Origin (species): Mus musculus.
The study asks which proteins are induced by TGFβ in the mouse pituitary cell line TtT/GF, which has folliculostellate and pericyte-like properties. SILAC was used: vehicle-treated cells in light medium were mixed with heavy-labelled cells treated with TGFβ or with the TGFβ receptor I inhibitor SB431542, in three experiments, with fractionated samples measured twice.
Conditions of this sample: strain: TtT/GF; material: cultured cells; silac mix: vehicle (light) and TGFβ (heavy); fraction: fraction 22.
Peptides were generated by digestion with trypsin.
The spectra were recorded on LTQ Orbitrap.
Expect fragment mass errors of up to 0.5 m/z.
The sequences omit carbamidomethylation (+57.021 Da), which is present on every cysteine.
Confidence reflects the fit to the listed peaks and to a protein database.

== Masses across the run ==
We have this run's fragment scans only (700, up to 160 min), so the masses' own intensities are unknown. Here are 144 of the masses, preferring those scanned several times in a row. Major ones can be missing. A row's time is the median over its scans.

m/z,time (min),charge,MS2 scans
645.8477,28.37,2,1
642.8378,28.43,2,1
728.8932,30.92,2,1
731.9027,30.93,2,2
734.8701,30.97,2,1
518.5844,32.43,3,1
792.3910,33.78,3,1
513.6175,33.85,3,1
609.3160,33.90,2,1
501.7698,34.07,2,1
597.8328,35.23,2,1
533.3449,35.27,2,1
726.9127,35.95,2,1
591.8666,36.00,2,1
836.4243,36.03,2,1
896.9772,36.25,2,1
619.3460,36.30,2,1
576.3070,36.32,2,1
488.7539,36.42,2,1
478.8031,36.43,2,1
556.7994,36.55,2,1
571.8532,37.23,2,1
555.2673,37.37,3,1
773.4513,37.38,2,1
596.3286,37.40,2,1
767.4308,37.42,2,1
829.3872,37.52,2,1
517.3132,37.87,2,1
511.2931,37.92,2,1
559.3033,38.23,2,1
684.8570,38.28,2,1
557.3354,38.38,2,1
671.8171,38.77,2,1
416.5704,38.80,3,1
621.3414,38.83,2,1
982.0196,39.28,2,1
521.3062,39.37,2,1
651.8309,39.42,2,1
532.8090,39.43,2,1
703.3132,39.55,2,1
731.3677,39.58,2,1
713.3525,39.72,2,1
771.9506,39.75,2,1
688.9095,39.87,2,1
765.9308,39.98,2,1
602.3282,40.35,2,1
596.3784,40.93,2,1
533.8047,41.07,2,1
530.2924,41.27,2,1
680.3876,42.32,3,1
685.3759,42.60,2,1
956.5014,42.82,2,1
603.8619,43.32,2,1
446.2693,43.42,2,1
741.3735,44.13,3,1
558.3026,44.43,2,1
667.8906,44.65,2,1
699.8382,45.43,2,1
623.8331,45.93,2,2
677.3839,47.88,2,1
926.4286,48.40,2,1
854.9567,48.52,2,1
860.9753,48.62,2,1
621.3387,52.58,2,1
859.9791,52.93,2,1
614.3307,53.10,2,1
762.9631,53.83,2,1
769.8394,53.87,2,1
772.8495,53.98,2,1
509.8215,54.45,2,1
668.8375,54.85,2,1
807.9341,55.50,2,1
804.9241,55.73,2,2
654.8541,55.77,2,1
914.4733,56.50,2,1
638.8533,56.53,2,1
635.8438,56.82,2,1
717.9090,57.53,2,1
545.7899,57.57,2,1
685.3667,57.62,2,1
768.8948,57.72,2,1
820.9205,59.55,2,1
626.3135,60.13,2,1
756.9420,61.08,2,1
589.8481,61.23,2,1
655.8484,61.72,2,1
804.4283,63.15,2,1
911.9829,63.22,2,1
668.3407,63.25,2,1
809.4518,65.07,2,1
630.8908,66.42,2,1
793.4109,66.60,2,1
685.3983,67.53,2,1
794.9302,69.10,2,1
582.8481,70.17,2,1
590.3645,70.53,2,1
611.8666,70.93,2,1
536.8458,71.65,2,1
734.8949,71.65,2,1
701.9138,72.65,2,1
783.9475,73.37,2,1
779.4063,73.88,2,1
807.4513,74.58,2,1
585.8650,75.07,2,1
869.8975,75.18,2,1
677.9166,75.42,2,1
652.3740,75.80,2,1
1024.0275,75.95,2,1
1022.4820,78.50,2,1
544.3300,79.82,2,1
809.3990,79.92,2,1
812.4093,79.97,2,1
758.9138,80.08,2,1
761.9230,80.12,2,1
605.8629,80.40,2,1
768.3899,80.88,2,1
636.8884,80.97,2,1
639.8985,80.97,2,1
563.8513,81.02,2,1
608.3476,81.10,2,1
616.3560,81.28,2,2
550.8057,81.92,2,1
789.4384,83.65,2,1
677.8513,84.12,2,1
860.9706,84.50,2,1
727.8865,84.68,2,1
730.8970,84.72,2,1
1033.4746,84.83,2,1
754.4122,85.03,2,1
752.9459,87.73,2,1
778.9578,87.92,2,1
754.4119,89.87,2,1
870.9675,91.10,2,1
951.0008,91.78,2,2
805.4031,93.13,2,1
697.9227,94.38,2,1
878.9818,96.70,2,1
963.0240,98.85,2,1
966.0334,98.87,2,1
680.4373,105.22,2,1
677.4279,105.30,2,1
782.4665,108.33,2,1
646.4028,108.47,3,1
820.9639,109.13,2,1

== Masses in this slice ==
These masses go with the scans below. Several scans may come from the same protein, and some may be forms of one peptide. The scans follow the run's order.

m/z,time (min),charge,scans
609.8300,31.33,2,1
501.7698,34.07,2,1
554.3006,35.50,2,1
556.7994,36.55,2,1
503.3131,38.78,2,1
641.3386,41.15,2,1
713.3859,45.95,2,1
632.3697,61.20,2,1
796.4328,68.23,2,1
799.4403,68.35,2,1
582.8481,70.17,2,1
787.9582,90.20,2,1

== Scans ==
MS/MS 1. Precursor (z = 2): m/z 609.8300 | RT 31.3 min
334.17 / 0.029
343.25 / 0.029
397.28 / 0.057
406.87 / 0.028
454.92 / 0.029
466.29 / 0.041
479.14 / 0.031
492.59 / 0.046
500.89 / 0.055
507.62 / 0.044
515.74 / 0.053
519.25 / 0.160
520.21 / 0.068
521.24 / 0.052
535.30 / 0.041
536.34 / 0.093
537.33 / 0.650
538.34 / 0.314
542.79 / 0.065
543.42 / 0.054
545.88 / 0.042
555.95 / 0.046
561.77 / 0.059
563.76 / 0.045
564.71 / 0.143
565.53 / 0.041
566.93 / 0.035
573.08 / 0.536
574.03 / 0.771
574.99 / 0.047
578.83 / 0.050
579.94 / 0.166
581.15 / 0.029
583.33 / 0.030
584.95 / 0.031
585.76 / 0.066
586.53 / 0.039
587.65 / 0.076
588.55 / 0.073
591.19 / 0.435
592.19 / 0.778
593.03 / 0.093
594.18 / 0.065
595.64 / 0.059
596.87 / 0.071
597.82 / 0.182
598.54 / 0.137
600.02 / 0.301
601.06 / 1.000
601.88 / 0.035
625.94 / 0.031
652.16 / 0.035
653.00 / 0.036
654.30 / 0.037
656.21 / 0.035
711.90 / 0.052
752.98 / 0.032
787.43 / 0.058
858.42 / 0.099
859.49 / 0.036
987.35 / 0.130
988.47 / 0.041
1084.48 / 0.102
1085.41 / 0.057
Assignment: K(+6)PEASSFSTPR(+6)
Est. probability: 0.70
Protein: Ribosomal L1 domain-containing protein 1 (Rsl1d1, Q8BVY0), if the peptide is right
Ion assignments: b3-H2O at 343.25, y4 at 466.29, b5 at 519.25, b5 M+1 at 520.21, precursor-H2O^2 at 601.06, y7 at 787.43, y8 at 858.42, y8 M+1 at 859.49, y9 at 987.35, y9 M+1 at 988.47, y10 at 1084.48, y10 M+1 at 1085.41

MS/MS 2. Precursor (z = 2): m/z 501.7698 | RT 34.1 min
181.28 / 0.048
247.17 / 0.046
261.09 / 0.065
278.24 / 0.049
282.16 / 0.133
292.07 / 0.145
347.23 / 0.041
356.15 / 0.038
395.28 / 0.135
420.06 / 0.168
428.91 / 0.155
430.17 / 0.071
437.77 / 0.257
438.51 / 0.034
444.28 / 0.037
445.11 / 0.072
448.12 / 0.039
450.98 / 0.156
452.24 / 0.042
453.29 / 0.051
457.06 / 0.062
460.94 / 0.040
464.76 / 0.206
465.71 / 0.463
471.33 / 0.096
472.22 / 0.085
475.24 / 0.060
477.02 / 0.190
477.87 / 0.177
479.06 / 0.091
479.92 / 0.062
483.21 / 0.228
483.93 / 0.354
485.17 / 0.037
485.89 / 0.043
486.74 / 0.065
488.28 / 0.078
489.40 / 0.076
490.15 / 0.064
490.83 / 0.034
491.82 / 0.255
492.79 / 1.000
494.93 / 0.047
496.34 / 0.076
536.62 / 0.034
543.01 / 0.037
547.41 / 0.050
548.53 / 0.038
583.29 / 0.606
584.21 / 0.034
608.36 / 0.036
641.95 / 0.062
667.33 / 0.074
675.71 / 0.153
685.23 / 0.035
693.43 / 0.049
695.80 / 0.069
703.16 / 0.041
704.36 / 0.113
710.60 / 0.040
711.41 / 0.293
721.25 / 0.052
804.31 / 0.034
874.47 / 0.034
Assignment: AGYQSTLTR(+6)
Est. probability: 0.99
Protein: Fibrillin-1 (Fbn1, Q61554)
Ion assignments: y2 at 282.16, b3 at 292.07, y6^2 at 356.15, y3 at 395.28, b4 at 420.06, y7-H2O^2 at 428.91, y7^2 at 437.77, b5-NH3 at 490.15, precursor-H2O^2 at 492.79, y4 at 496.34, y5 at 583.29, y5 M+1 at 584.21, b6 at 608.36, b7-NH3 at 704.36, y6 at 711.41, b7 at 721.25, b8-H2O at 804.31, y7 at 874.47

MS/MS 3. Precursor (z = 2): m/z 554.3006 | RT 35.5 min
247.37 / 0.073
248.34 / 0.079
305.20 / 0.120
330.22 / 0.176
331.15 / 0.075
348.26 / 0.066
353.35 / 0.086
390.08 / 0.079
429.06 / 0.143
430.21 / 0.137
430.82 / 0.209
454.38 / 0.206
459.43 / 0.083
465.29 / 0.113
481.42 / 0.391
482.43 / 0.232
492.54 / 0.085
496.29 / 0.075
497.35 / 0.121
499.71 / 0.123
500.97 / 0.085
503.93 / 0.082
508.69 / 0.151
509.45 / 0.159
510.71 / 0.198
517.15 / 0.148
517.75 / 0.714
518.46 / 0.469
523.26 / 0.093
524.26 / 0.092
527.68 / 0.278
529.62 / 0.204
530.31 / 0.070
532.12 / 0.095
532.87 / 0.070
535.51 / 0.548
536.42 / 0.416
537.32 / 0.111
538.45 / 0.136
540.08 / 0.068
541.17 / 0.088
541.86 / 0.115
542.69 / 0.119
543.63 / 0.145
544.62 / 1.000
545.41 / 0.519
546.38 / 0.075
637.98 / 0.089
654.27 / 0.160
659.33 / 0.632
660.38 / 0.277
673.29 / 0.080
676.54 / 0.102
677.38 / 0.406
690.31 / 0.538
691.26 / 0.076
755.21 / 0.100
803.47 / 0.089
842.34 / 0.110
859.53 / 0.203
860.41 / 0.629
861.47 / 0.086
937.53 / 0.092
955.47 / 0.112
Assignment: SCGLHVTSIK(+6)
Est. probability: 0.99
Protein: CTP synthase 1 (Ctps1, P70698)
Ion assignments: b3 at 305.20, y3 at 353.35, a4 at 390.08, y8^2 at 430.82, y4 at 454.38, y9^2 at 510.71, b6 at 654.27, y6-NH3 at 673.29, y6 at 690.31, y6 M+1 at 691.26, b7 at 755.21, y7 at 803.47, b8 at 842.34, y8 at 860.41, y8 M+1 at 861.47, b9 at 955.47

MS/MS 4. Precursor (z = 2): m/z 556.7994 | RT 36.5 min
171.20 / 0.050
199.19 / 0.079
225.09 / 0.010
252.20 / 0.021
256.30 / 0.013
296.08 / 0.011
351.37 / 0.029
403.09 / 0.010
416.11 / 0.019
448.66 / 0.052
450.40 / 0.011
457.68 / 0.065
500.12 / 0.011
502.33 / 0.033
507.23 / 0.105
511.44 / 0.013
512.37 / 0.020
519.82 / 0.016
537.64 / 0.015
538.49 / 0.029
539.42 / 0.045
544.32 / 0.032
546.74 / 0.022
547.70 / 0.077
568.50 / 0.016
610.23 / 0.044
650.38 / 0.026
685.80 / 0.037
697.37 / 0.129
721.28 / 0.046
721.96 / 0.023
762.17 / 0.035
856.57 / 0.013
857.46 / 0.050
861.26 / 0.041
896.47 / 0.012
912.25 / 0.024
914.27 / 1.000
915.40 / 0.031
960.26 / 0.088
Assignment: VVGCSCVVVK(+6)
Est. probability: 0.99
Protein: Small ribosomal subunit protein eS12 (Rps12, P63323)
Ion assignments: a2 at 171.20, b2 at 199.19, y2 at 252.20, y3 at 351.37, y8^2 at 457.68, y9^2 at 507.23, precursor-H2O^2 at 547.70, y5 at 610.23, y6 at 697.37, b7 at 762.17, y7 at 857.46, b8 at 861.26, y8 at 914.27, y8 M+1 at 915.40, b9 at 960.26

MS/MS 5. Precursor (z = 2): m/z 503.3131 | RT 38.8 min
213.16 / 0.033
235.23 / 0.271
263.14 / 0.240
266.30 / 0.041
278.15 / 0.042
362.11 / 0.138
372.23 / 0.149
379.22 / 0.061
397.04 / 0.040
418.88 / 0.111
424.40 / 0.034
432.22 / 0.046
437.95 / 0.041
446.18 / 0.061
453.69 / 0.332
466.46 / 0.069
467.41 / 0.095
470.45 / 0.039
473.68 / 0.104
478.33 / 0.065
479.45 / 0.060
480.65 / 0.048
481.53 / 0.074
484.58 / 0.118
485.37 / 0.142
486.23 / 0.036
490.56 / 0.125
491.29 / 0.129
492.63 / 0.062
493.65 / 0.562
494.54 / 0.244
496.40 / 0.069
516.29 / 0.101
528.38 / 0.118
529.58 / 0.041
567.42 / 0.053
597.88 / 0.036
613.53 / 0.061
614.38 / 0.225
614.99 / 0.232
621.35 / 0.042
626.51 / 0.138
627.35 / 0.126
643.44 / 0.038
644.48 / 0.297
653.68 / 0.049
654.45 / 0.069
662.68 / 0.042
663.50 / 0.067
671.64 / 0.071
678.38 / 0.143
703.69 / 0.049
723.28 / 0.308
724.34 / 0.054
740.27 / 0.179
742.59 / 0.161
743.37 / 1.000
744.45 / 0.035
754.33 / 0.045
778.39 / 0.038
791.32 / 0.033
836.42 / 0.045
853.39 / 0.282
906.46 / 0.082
Assignment: VYVQHLLK(+6)
Est. probability: 0.99
Protein: NADPH--cytochrome P450 reductase (Por, P37040)
Ion assignments: a2 at 235.23, b2 at 263.14, y2 at 266.30, b3 at 362.11, y6^2 at 372.23, y3 at 379.22, y7^2 at 453.69, y4 at 516.29, y5 at 644.48, b6-NH3 at 723.28, b6-NH3 M+1 at 724.34, b6 at 740.27, y6 at 743.37, y6 M+1 at 744.45, b7-NH3 at 836.42, b7 at 853.39, y7 at 906.46

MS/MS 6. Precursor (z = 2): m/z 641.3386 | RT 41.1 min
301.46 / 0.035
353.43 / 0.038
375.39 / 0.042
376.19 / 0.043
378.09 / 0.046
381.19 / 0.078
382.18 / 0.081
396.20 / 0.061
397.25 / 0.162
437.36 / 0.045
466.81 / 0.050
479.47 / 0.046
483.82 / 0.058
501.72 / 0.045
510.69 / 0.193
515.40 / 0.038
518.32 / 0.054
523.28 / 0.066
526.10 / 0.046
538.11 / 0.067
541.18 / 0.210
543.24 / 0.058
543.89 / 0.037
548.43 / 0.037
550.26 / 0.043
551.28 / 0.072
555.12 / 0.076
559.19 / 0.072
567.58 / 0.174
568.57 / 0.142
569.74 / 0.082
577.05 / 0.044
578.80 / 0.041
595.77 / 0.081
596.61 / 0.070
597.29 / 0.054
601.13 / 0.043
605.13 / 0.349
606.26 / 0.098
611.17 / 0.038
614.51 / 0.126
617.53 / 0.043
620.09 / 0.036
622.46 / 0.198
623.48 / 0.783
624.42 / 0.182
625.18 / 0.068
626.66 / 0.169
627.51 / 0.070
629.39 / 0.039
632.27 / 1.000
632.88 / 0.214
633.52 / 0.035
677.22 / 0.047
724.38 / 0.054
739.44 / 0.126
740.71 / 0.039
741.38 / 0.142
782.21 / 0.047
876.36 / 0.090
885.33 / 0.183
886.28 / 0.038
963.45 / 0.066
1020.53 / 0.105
Assignment: FNGSHVVGSPFK(+6)
Est. probability: 0.99
Protein: Filamin-B (Flnb, Q80X90)
Ion assignments: a4 at 378.09, y3 at 397.25, y10^2 at 510.69, y5-H2O at 523.28, b5-NH3 at 526.10, y5 at 541.18, b5 at 543.24, precursor-H2O^2 at 632.27, b7-NH3 at 724.38, y7 at 739.44, b7 at 741.38, y8 at 876.36, b9 at 885.33, b9 M+1 at 886.28, y9 at 963.45, y10 at 1020.53

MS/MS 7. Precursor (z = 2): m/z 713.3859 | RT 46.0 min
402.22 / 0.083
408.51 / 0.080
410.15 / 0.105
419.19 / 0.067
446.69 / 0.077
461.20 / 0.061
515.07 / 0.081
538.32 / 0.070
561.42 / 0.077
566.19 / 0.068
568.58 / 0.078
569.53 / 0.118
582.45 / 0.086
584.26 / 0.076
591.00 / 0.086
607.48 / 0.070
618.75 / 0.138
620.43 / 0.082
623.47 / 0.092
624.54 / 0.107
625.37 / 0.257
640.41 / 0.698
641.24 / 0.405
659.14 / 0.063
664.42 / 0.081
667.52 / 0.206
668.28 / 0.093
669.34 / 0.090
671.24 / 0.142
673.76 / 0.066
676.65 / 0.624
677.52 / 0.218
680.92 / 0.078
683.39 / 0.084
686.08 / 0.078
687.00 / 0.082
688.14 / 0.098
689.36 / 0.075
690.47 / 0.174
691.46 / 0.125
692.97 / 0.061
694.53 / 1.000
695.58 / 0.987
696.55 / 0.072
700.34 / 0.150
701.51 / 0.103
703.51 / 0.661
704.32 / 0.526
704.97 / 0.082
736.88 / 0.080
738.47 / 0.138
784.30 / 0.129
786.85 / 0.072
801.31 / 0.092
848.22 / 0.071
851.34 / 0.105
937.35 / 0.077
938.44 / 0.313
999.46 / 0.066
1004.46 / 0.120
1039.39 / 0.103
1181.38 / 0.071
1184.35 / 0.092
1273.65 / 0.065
Assignment: GNNTTSLLSQSVAK(+6)
Est. probability: 0.99
Protein: Cytochrome b-c1 complex subunit 2, mitochondrial (Uqcrc2, Q9DB77)
Ion assignments: y4 at 410.15, y5 at 538.32, y6 at 625.37, b7-NH3 at 671.24, b7 at 688.14, y7 at 738.47, b8-NH3 at 784.30, b8 at 801.31, y8 at 851.34, y9 at 938.44, b10-NH3 at 999.46, y10 at 1039.39, b12-H2O at 1184.35, b13 at 1273.65

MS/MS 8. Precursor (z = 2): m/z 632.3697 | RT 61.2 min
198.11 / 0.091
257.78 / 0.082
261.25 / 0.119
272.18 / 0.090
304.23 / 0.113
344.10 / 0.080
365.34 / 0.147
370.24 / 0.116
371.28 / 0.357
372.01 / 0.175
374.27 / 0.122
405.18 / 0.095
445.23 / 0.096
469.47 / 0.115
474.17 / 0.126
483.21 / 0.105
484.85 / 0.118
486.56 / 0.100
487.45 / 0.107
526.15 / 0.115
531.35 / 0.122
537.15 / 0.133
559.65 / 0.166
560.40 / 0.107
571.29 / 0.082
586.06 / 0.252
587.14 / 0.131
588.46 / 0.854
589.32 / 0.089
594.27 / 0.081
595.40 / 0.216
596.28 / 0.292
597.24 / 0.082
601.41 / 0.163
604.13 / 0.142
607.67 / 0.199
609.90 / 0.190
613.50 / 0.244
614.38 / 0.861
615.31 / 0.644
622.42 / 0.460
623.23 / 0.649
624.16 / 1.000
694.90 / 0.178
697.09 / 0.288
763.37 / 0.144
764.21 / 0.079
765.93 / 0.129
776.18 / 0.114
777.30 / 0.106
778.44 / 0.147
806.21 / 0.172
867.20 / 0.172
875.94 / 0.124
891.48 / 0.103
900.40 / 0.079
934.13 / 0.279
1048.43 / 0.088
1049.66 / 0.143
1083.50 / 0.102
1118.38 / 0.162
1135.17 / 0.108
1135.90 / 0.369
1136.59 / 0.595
Assignment: KSDGIYIINLK
Est. probability: 0.45
Protein: Small ribosomal subunit protein uS2 (Rpsa, P14206), if the peptide is right
Ion assignments: b2-H2O at 198.11, b4-H2O at 370.24, b4-NH3 at 371.28, y3 at 374.27, b5-H2O at 483.21, y4 at 487.45, precursor-H2O^2 at 623.23, y6 at 763.37, y6 M+1 at 764.21, y9 at 1048.43, y10 at 1135.90

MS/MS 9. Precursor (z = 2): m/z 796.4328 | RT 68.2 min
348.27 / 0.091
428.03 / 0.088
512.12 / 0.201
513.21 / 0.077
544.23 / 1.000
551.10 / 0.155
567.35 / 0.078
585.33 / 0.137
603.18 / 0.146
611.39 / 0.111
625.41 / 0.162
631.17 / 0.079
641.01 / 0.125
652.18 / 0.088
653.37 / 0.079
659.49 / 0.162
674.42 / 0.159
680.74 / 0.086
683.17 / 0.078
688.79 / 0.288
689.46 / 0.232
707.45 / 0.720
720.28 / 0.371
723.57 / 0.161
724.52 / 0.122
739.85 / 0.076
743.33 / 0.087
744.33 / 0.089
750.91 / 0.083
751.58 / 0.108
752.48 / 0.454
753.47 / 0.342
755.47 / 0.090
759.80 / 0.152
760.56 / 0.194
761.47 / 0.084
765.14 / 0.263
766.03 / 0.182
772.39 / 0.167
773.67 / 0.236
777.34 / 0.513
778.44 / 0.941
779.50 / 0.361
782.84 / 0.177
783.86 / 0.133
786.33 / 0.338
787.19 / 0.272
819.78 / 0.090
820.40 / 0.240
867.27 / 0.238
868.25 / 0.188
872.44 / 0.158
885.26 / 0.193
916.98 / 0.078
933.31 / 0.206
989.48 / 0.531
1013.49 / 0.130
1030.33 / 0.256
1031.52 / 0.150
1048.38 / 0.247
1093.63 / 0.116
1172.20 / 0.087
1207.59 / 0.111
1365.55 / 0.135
Assignment: LIGTNCIIYPVNSK
Est. probability: 0.99
Protein: (E3-independent) E2 ubiquitin-conjugating enzyme UBE2O (Ube2o, Q6ZPJ3)
Ion assignments: y3 at 348.27, y5 at 544.23, a6 at 631.17, y12^2 at 683.17, y6 at 707.45, y13^2 at 739.85, b7 at 772.39, y7 at 820.40, b8-H2O at 867.27, b8 at 885.26, y8 at 933.31, b9-H2O at 1030.33, b9-H2O M+1 at 1031.52, b9 at 1048.38, y9 at 1093.63, y10 at 1207.59, y12 at 1365.55

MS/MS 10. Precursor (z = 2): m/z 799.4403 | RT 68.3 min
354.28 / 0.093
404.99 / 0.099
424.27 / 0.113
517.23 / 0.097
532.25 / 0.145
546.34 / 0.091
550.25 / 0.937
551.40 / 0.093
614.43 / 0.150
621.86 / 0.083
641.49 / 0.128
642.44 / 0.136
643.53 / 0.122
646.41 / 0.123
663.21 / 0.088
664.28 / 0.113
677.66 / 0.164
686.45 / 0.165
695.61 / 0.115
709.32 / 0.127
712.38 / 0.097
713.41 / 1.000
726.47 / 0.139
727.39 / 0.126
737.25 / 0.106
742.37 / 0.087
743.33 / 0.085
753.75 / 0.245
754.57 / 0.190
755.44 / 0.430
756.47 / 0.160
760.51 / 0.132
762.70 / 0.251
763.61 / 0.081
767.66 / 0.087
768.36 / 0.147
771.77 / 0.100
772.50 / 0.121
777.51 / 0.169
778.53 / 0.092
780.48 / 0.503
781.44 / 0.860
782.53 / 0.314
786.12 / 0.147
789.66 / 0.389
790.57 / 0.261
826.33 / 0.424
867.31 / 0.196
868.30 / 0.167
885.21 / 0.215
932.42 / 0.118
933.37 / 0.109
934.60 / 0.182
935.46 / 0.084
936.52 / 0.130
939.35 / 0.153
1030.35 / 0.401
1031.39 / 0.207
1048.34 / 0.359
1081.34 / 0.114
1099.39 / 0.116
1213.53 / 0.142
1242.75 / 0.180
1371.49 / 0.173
Compared with scan 9, this peptide measures about 6.01 Da heavier. Recurring here: that scan's b8 and b9. Moved by the same mass: that scan's y3 to 354.28, y5 to 550.25, y6 to 713.41, y7 to 826.33, y8 to 939.35.
Assignment: LIGTNCIIYPVNSK(+6)
Est. probability: 0.99
Protein: (E3-independent) E2 ubiquitin-conjugating enzyme UBE2O (Ube2o, Q6ZPJ3)
Ion assignments: y3 at 354.28, y5-H2O at 532.25, y5 at 550.25, y5 M+1 at 551.40, y12^2 at 686.45, y6 at 713.41, y7 at 826.33, b8-H2O at 867.31, b8 at 885.21, y8 at 939.35, b9-H2O at 1030.35, b9 at 1048.34, y9 at 1099.39, y10 at 1213.53, y12 at 1371.49

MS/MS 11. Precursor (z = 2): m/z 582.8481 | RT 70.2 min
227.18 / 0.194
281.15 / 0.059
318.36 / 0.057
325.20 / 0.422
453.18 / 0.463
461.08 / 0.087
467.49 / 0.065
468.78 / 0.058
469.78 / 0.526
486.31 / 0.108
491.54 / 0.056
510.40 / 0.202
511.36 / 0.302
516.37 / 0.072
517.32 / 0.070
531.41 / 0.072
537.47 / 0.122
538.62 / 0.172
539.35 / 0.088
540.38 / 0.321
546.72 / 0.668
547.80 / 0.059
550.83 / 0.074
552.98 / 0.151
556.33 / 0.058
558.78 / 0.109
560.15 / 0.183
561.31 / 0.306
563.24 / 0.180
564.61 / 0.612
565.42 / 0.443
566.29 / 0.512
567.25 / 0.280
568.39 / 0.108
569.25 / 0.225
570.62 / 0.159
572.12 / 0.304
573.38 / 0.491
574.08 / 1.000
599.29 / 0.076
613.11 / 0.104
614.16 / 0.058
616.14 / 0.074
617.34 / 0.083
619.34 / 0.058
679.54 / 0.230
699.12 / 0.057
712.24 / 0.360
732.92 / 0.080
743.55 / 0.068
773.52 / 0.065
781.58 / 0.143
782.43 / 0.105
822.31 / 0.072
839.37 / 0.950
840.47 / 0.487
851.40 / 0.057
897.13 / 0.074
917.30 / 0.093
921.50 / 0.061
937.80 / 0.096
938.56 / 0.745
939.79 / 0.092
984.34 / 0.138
Assignment: ILVCLLQGSR(+6)
Est. probability: 0.99
Protein: Annexin A8 (Anxa8, O35640)
Ion assignments: b2 at 227.18, y3 at 325.20, y4 at 453.18, y8^2 at 469.78, b4 at 486.31, y5 at 566.29, precursor-H2O^2 at 574.08, b5 at 599.29, y6 at 679.54, y7 at 839.37, y8-NH3 at 921.50, y8 at 938.56

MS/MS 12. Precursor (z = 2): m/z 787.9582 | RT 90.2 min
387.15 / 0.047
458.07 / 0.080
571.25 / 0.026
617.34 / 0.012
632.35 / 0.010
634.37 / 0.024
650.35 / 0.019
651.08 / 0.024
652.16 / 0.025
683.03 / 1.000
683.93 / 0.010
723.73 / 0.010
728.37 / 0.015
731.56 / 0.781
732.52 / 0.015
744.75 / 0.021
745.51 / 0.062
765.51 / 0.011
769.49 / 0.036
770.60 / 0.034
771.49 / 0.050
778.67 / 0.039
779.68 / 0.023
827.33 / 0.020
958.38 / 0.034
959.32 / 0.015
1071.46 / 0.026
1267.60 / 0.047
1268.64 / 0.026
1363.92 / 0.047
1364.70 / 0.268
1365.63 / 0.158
Assignment: IPPPVIMVQNVSFK(+6)
Est. probability: 0.99
Protein: ATP-binding cassette sub-family F member 2 (Abcf2, Q99LE6)
Ion assignments: b6 at 617.34, y11^2 at 634.37, y12^2 at 683.03, y6 at 728.37, y13^2 at 731.56, y11 at 1267.60, y11 M+1 at 1268.64, y12 at 1364.70, y12 M+1 at 1365.63

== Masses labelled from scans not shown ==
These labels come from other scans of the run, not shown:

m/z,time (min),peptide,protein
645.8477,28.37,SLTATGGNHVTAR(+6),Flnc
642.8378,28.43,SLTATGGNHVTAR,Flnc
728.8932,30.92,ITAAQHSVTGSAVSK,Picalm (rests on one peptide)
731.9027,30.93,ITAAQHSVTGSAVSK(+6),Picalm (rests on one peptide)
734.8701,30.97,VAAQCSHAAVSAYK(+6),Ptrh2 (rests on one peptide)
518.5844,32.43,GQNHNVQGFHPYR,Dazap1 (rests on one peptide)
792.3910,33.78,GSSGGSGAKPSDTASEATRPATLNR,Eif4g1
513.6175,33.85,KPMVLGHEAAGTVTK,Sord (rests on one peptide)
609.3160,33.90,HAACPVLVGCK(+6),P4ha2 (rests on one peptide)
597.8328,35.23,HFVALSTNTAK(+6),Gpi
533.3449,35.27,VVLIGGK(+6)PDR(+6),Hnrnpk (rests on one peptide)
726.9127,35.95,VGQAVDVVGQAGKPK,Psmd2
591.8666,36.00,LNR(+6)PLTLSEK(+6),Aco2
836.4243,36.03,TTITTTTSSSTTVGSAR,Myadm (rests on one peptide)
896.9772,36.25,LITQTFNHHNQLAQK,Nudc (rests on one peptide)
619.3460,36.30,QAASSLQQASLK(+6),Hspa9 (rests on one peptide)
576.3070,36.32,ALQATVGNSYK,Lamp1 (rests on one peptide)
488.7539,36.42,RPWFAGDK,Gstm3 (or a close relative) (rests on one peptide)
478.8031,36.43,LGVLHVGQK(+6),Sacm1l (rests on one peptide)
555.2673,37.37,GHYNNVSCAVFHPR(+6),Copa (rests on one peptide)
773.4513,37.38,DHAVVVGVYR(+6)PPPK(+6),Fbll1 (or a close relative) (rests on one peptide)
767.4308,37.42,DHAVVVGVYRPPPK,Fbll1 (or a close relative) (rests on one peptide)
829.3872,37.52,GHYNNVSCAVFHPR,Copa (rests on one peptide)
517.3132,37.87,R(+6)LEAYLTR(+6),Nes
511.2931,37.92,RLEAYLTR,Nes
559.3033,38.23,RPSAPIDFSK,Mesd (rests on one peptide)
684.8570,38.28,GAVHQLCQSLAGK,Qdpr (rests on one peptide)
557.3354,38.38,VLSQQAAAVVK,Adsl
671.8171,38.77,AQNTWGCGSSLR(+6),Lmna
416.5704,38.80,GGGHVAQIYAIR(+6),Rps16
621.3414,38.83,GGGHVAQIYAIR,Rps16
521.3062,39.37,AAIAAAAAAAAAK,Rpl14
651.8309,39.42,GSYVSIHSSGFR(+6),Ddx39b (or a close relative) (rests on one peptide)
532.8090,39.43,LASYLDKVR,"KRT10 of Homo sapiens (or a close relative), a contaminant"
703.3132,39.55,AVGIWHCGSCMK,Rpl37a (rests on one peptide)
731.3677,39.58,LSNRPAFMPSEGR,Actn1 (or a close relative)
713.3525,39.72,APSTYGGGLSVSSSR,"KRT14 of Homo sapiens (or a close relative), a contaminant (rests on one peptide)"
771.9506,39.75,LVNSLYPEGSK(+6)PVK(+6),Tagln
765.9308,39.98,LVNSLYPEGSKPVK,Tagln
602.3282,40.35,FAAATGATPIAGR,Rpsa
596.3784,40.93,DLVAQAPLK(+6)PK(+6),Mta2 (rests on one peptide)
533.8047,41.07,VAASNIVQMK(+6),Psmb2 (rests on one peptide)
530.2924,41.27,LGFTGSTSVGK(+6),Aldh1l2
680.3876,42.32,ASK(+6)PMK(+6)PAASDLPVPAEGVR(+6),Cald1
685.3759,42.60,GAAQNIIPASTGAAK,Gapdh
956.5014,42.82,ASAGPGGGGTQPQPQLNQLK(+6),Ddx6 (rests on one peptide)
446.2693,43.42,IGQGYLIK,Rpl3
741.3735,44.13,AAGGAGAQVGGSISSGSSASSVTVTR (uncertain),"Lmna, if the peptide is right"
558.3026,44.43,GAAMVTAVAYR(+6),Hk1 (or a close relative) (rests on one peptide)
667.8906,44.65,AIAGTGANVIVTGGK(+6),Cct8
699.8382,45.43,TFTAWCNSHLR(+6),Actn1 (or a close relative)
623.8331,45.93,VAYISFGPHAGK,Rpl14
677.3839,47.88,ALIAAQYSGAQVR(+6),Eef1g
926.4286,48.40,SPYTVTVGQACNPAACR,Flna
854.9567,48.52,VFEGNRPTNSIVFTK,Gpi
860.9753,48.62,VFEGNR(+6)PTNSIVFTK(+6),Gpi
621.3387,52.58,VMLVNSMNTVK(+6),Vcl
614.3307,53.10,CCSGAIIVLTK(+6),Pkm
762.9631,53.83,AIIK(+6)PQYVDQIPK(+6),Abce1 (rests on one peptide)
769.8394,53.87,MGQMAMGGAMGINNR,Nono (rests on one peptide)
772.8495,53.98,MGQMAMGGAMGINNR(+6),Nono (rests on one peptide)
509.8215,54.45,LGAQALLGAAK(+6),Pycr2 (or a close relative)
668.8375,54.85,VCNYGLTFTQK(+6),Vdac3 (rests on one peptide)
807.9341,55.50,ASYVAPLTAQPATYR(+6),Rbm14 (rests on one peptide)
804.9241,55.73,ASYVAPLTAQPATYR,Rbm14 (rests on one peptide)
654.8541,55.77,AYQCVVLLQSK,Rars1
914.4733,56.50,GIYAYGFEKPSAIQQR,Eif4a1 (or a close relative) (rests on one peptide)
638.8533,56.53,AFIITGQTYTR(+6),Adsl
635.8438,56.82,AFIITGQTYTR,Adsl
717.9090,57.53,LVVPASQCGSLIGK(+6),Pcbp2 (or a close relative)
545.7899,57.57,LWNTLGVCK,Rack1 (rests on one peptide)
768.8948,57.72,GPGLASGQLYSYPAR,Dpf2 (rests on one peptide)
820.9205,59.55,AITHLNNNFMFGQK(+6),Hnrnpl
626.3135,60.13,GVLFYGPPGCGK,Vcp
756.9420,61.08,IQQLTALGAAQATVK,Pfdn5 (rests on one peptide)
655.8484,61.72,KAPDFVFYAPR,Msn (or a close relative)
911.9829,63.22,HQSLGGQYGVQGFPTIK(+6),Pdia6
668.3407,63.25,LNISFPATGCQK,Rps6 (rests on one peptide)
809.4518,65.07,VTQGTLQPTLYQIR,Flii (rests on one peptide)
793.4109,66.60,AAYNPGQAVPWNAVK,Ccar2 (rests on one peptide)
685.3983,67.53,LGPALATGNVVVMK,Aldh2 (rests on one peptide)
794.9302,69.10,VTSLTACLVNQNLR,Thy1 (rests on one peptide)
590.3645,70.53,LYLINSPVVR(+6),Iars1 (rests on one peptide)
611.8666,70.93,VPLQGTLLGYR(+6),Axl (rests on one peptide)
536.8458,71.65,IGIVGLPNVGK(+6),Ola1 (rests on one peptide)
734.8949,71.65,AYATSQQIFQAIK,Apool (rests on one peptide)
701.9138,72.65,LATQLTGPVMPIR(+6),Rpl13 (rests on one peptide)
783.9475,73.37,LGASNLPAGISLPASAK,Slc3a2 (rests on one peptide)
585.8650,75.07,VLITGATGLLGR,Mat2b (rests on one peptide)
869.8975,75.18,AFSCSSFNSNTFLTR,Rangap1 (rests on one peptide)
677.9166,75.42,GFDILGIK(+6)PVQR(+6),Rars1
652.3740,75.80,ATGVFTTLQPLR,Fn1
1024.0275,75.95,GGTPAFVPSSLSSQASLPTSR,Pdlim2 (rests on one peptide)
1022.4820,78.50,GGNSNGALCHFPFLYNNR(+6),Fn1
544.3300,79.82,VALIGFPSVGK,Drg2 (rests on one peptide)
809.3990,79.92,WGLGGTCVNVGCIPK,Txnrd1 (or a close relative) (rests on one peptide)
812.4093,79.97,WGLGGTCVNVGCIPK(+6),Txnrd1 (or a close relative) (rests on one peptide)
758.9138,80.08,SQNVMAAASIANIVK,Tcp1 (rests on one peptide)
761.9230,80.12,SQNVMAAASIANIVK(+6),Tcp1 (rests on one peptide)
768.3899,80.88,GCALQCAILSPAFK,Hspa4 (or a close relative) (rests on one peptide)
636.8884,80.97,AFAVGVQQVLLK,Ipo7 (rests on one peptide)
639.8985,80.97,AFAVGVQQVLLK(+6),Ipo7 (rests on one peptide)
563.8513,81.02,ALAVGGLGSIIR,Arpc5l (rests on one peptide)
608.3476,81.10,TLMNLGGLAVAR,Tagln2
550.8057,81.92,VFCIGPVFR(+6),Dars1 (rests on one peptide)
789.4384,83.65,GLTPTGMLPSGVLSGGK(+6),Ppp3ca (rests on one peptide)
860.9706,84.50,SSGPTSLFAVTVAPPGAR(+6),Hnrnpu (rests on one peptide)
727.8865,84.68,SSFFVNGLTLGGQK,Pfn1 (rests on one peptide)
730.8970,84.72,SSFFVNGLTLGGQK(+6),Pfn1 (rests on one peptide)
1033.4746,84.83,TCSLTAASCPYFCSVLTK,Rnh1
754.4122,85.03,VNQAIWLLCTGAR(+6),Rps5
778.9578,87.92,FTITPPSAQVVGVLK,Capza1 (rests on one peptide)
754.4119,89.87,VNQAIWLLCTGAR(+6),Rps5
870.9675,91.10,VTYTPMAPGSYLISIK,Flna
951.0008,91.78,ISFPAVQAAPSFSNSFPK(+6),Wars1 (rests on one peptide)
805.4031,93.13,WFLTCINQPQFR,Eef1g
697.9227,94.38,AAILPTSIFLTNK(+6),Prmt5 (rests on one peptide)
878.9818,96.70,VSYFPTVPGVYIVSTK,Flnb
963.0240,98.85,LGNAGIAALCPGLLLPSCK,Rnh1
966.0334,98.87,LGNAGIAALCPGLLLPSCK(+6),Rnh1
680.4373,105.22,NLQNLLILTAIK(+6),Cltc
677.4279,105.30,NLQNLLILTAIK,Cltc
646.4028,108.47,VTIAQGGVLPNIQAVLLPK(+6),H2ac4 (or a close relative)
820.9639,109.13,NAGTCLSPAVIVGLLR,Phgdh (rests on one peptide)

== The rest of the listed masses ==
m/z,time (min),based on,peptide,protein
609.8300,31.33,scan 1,K(+6)PEASSFSTPR(+6) (uncertain),"Rsl1d1, if the peptide is right"
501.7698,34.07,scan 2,AGYQSTLTR(+6),Fbn1
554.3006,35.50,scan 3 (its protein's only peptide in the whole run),SCGLHVTSIK(+6),Ctps1 (rests on one peptide)
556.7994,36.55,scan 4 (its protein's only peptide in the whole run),VVGCSCVVVK(+6),Rps12 (rests on one peptide)
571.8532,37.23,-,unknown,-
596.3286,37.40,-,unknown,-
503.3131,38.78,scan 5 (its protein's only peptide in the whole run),VYVQHLLK(+6),Por (rests on one peptide)
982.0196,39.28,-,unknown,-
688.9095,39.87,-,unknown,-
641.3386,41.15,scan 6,FNGSHVVGSPFK(+6),Flnb
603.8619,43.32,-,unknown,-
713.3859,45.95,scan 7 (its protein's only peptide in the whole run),GNNTTSLLSQSVAK(+6),Uqcrc2 (rests on one peptide)
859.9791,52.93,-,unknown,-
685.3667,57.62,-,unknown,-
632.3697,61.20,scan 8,KSDGIYIINLK (only a guess),"Rpsa, if the peptide is right"
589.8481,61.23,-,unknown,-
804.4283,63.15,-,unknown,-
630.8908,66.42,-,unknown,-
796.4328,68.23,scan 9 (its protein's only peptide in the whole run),LIGTNCIIYPVNSK,Ube2o (rests on one peptide)
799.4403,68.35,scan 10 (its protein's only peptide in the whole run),LIGTNCIIYPVNSK(+6),Ube2o (rests on one peptide)
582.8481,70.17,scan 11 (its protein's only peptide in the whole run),ILVCLLQGSR(+6),Anxa8 (rests on one peptide)
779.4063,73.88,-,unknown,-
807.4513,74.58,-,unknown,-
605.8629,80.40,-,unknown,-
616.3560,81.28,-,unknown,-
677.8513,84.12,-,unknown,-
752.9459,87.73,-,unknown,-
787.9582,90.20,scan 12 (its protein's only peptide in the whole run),IPPPVIMVQNVSFK(+6),Abcf2 (rests on one peptide)
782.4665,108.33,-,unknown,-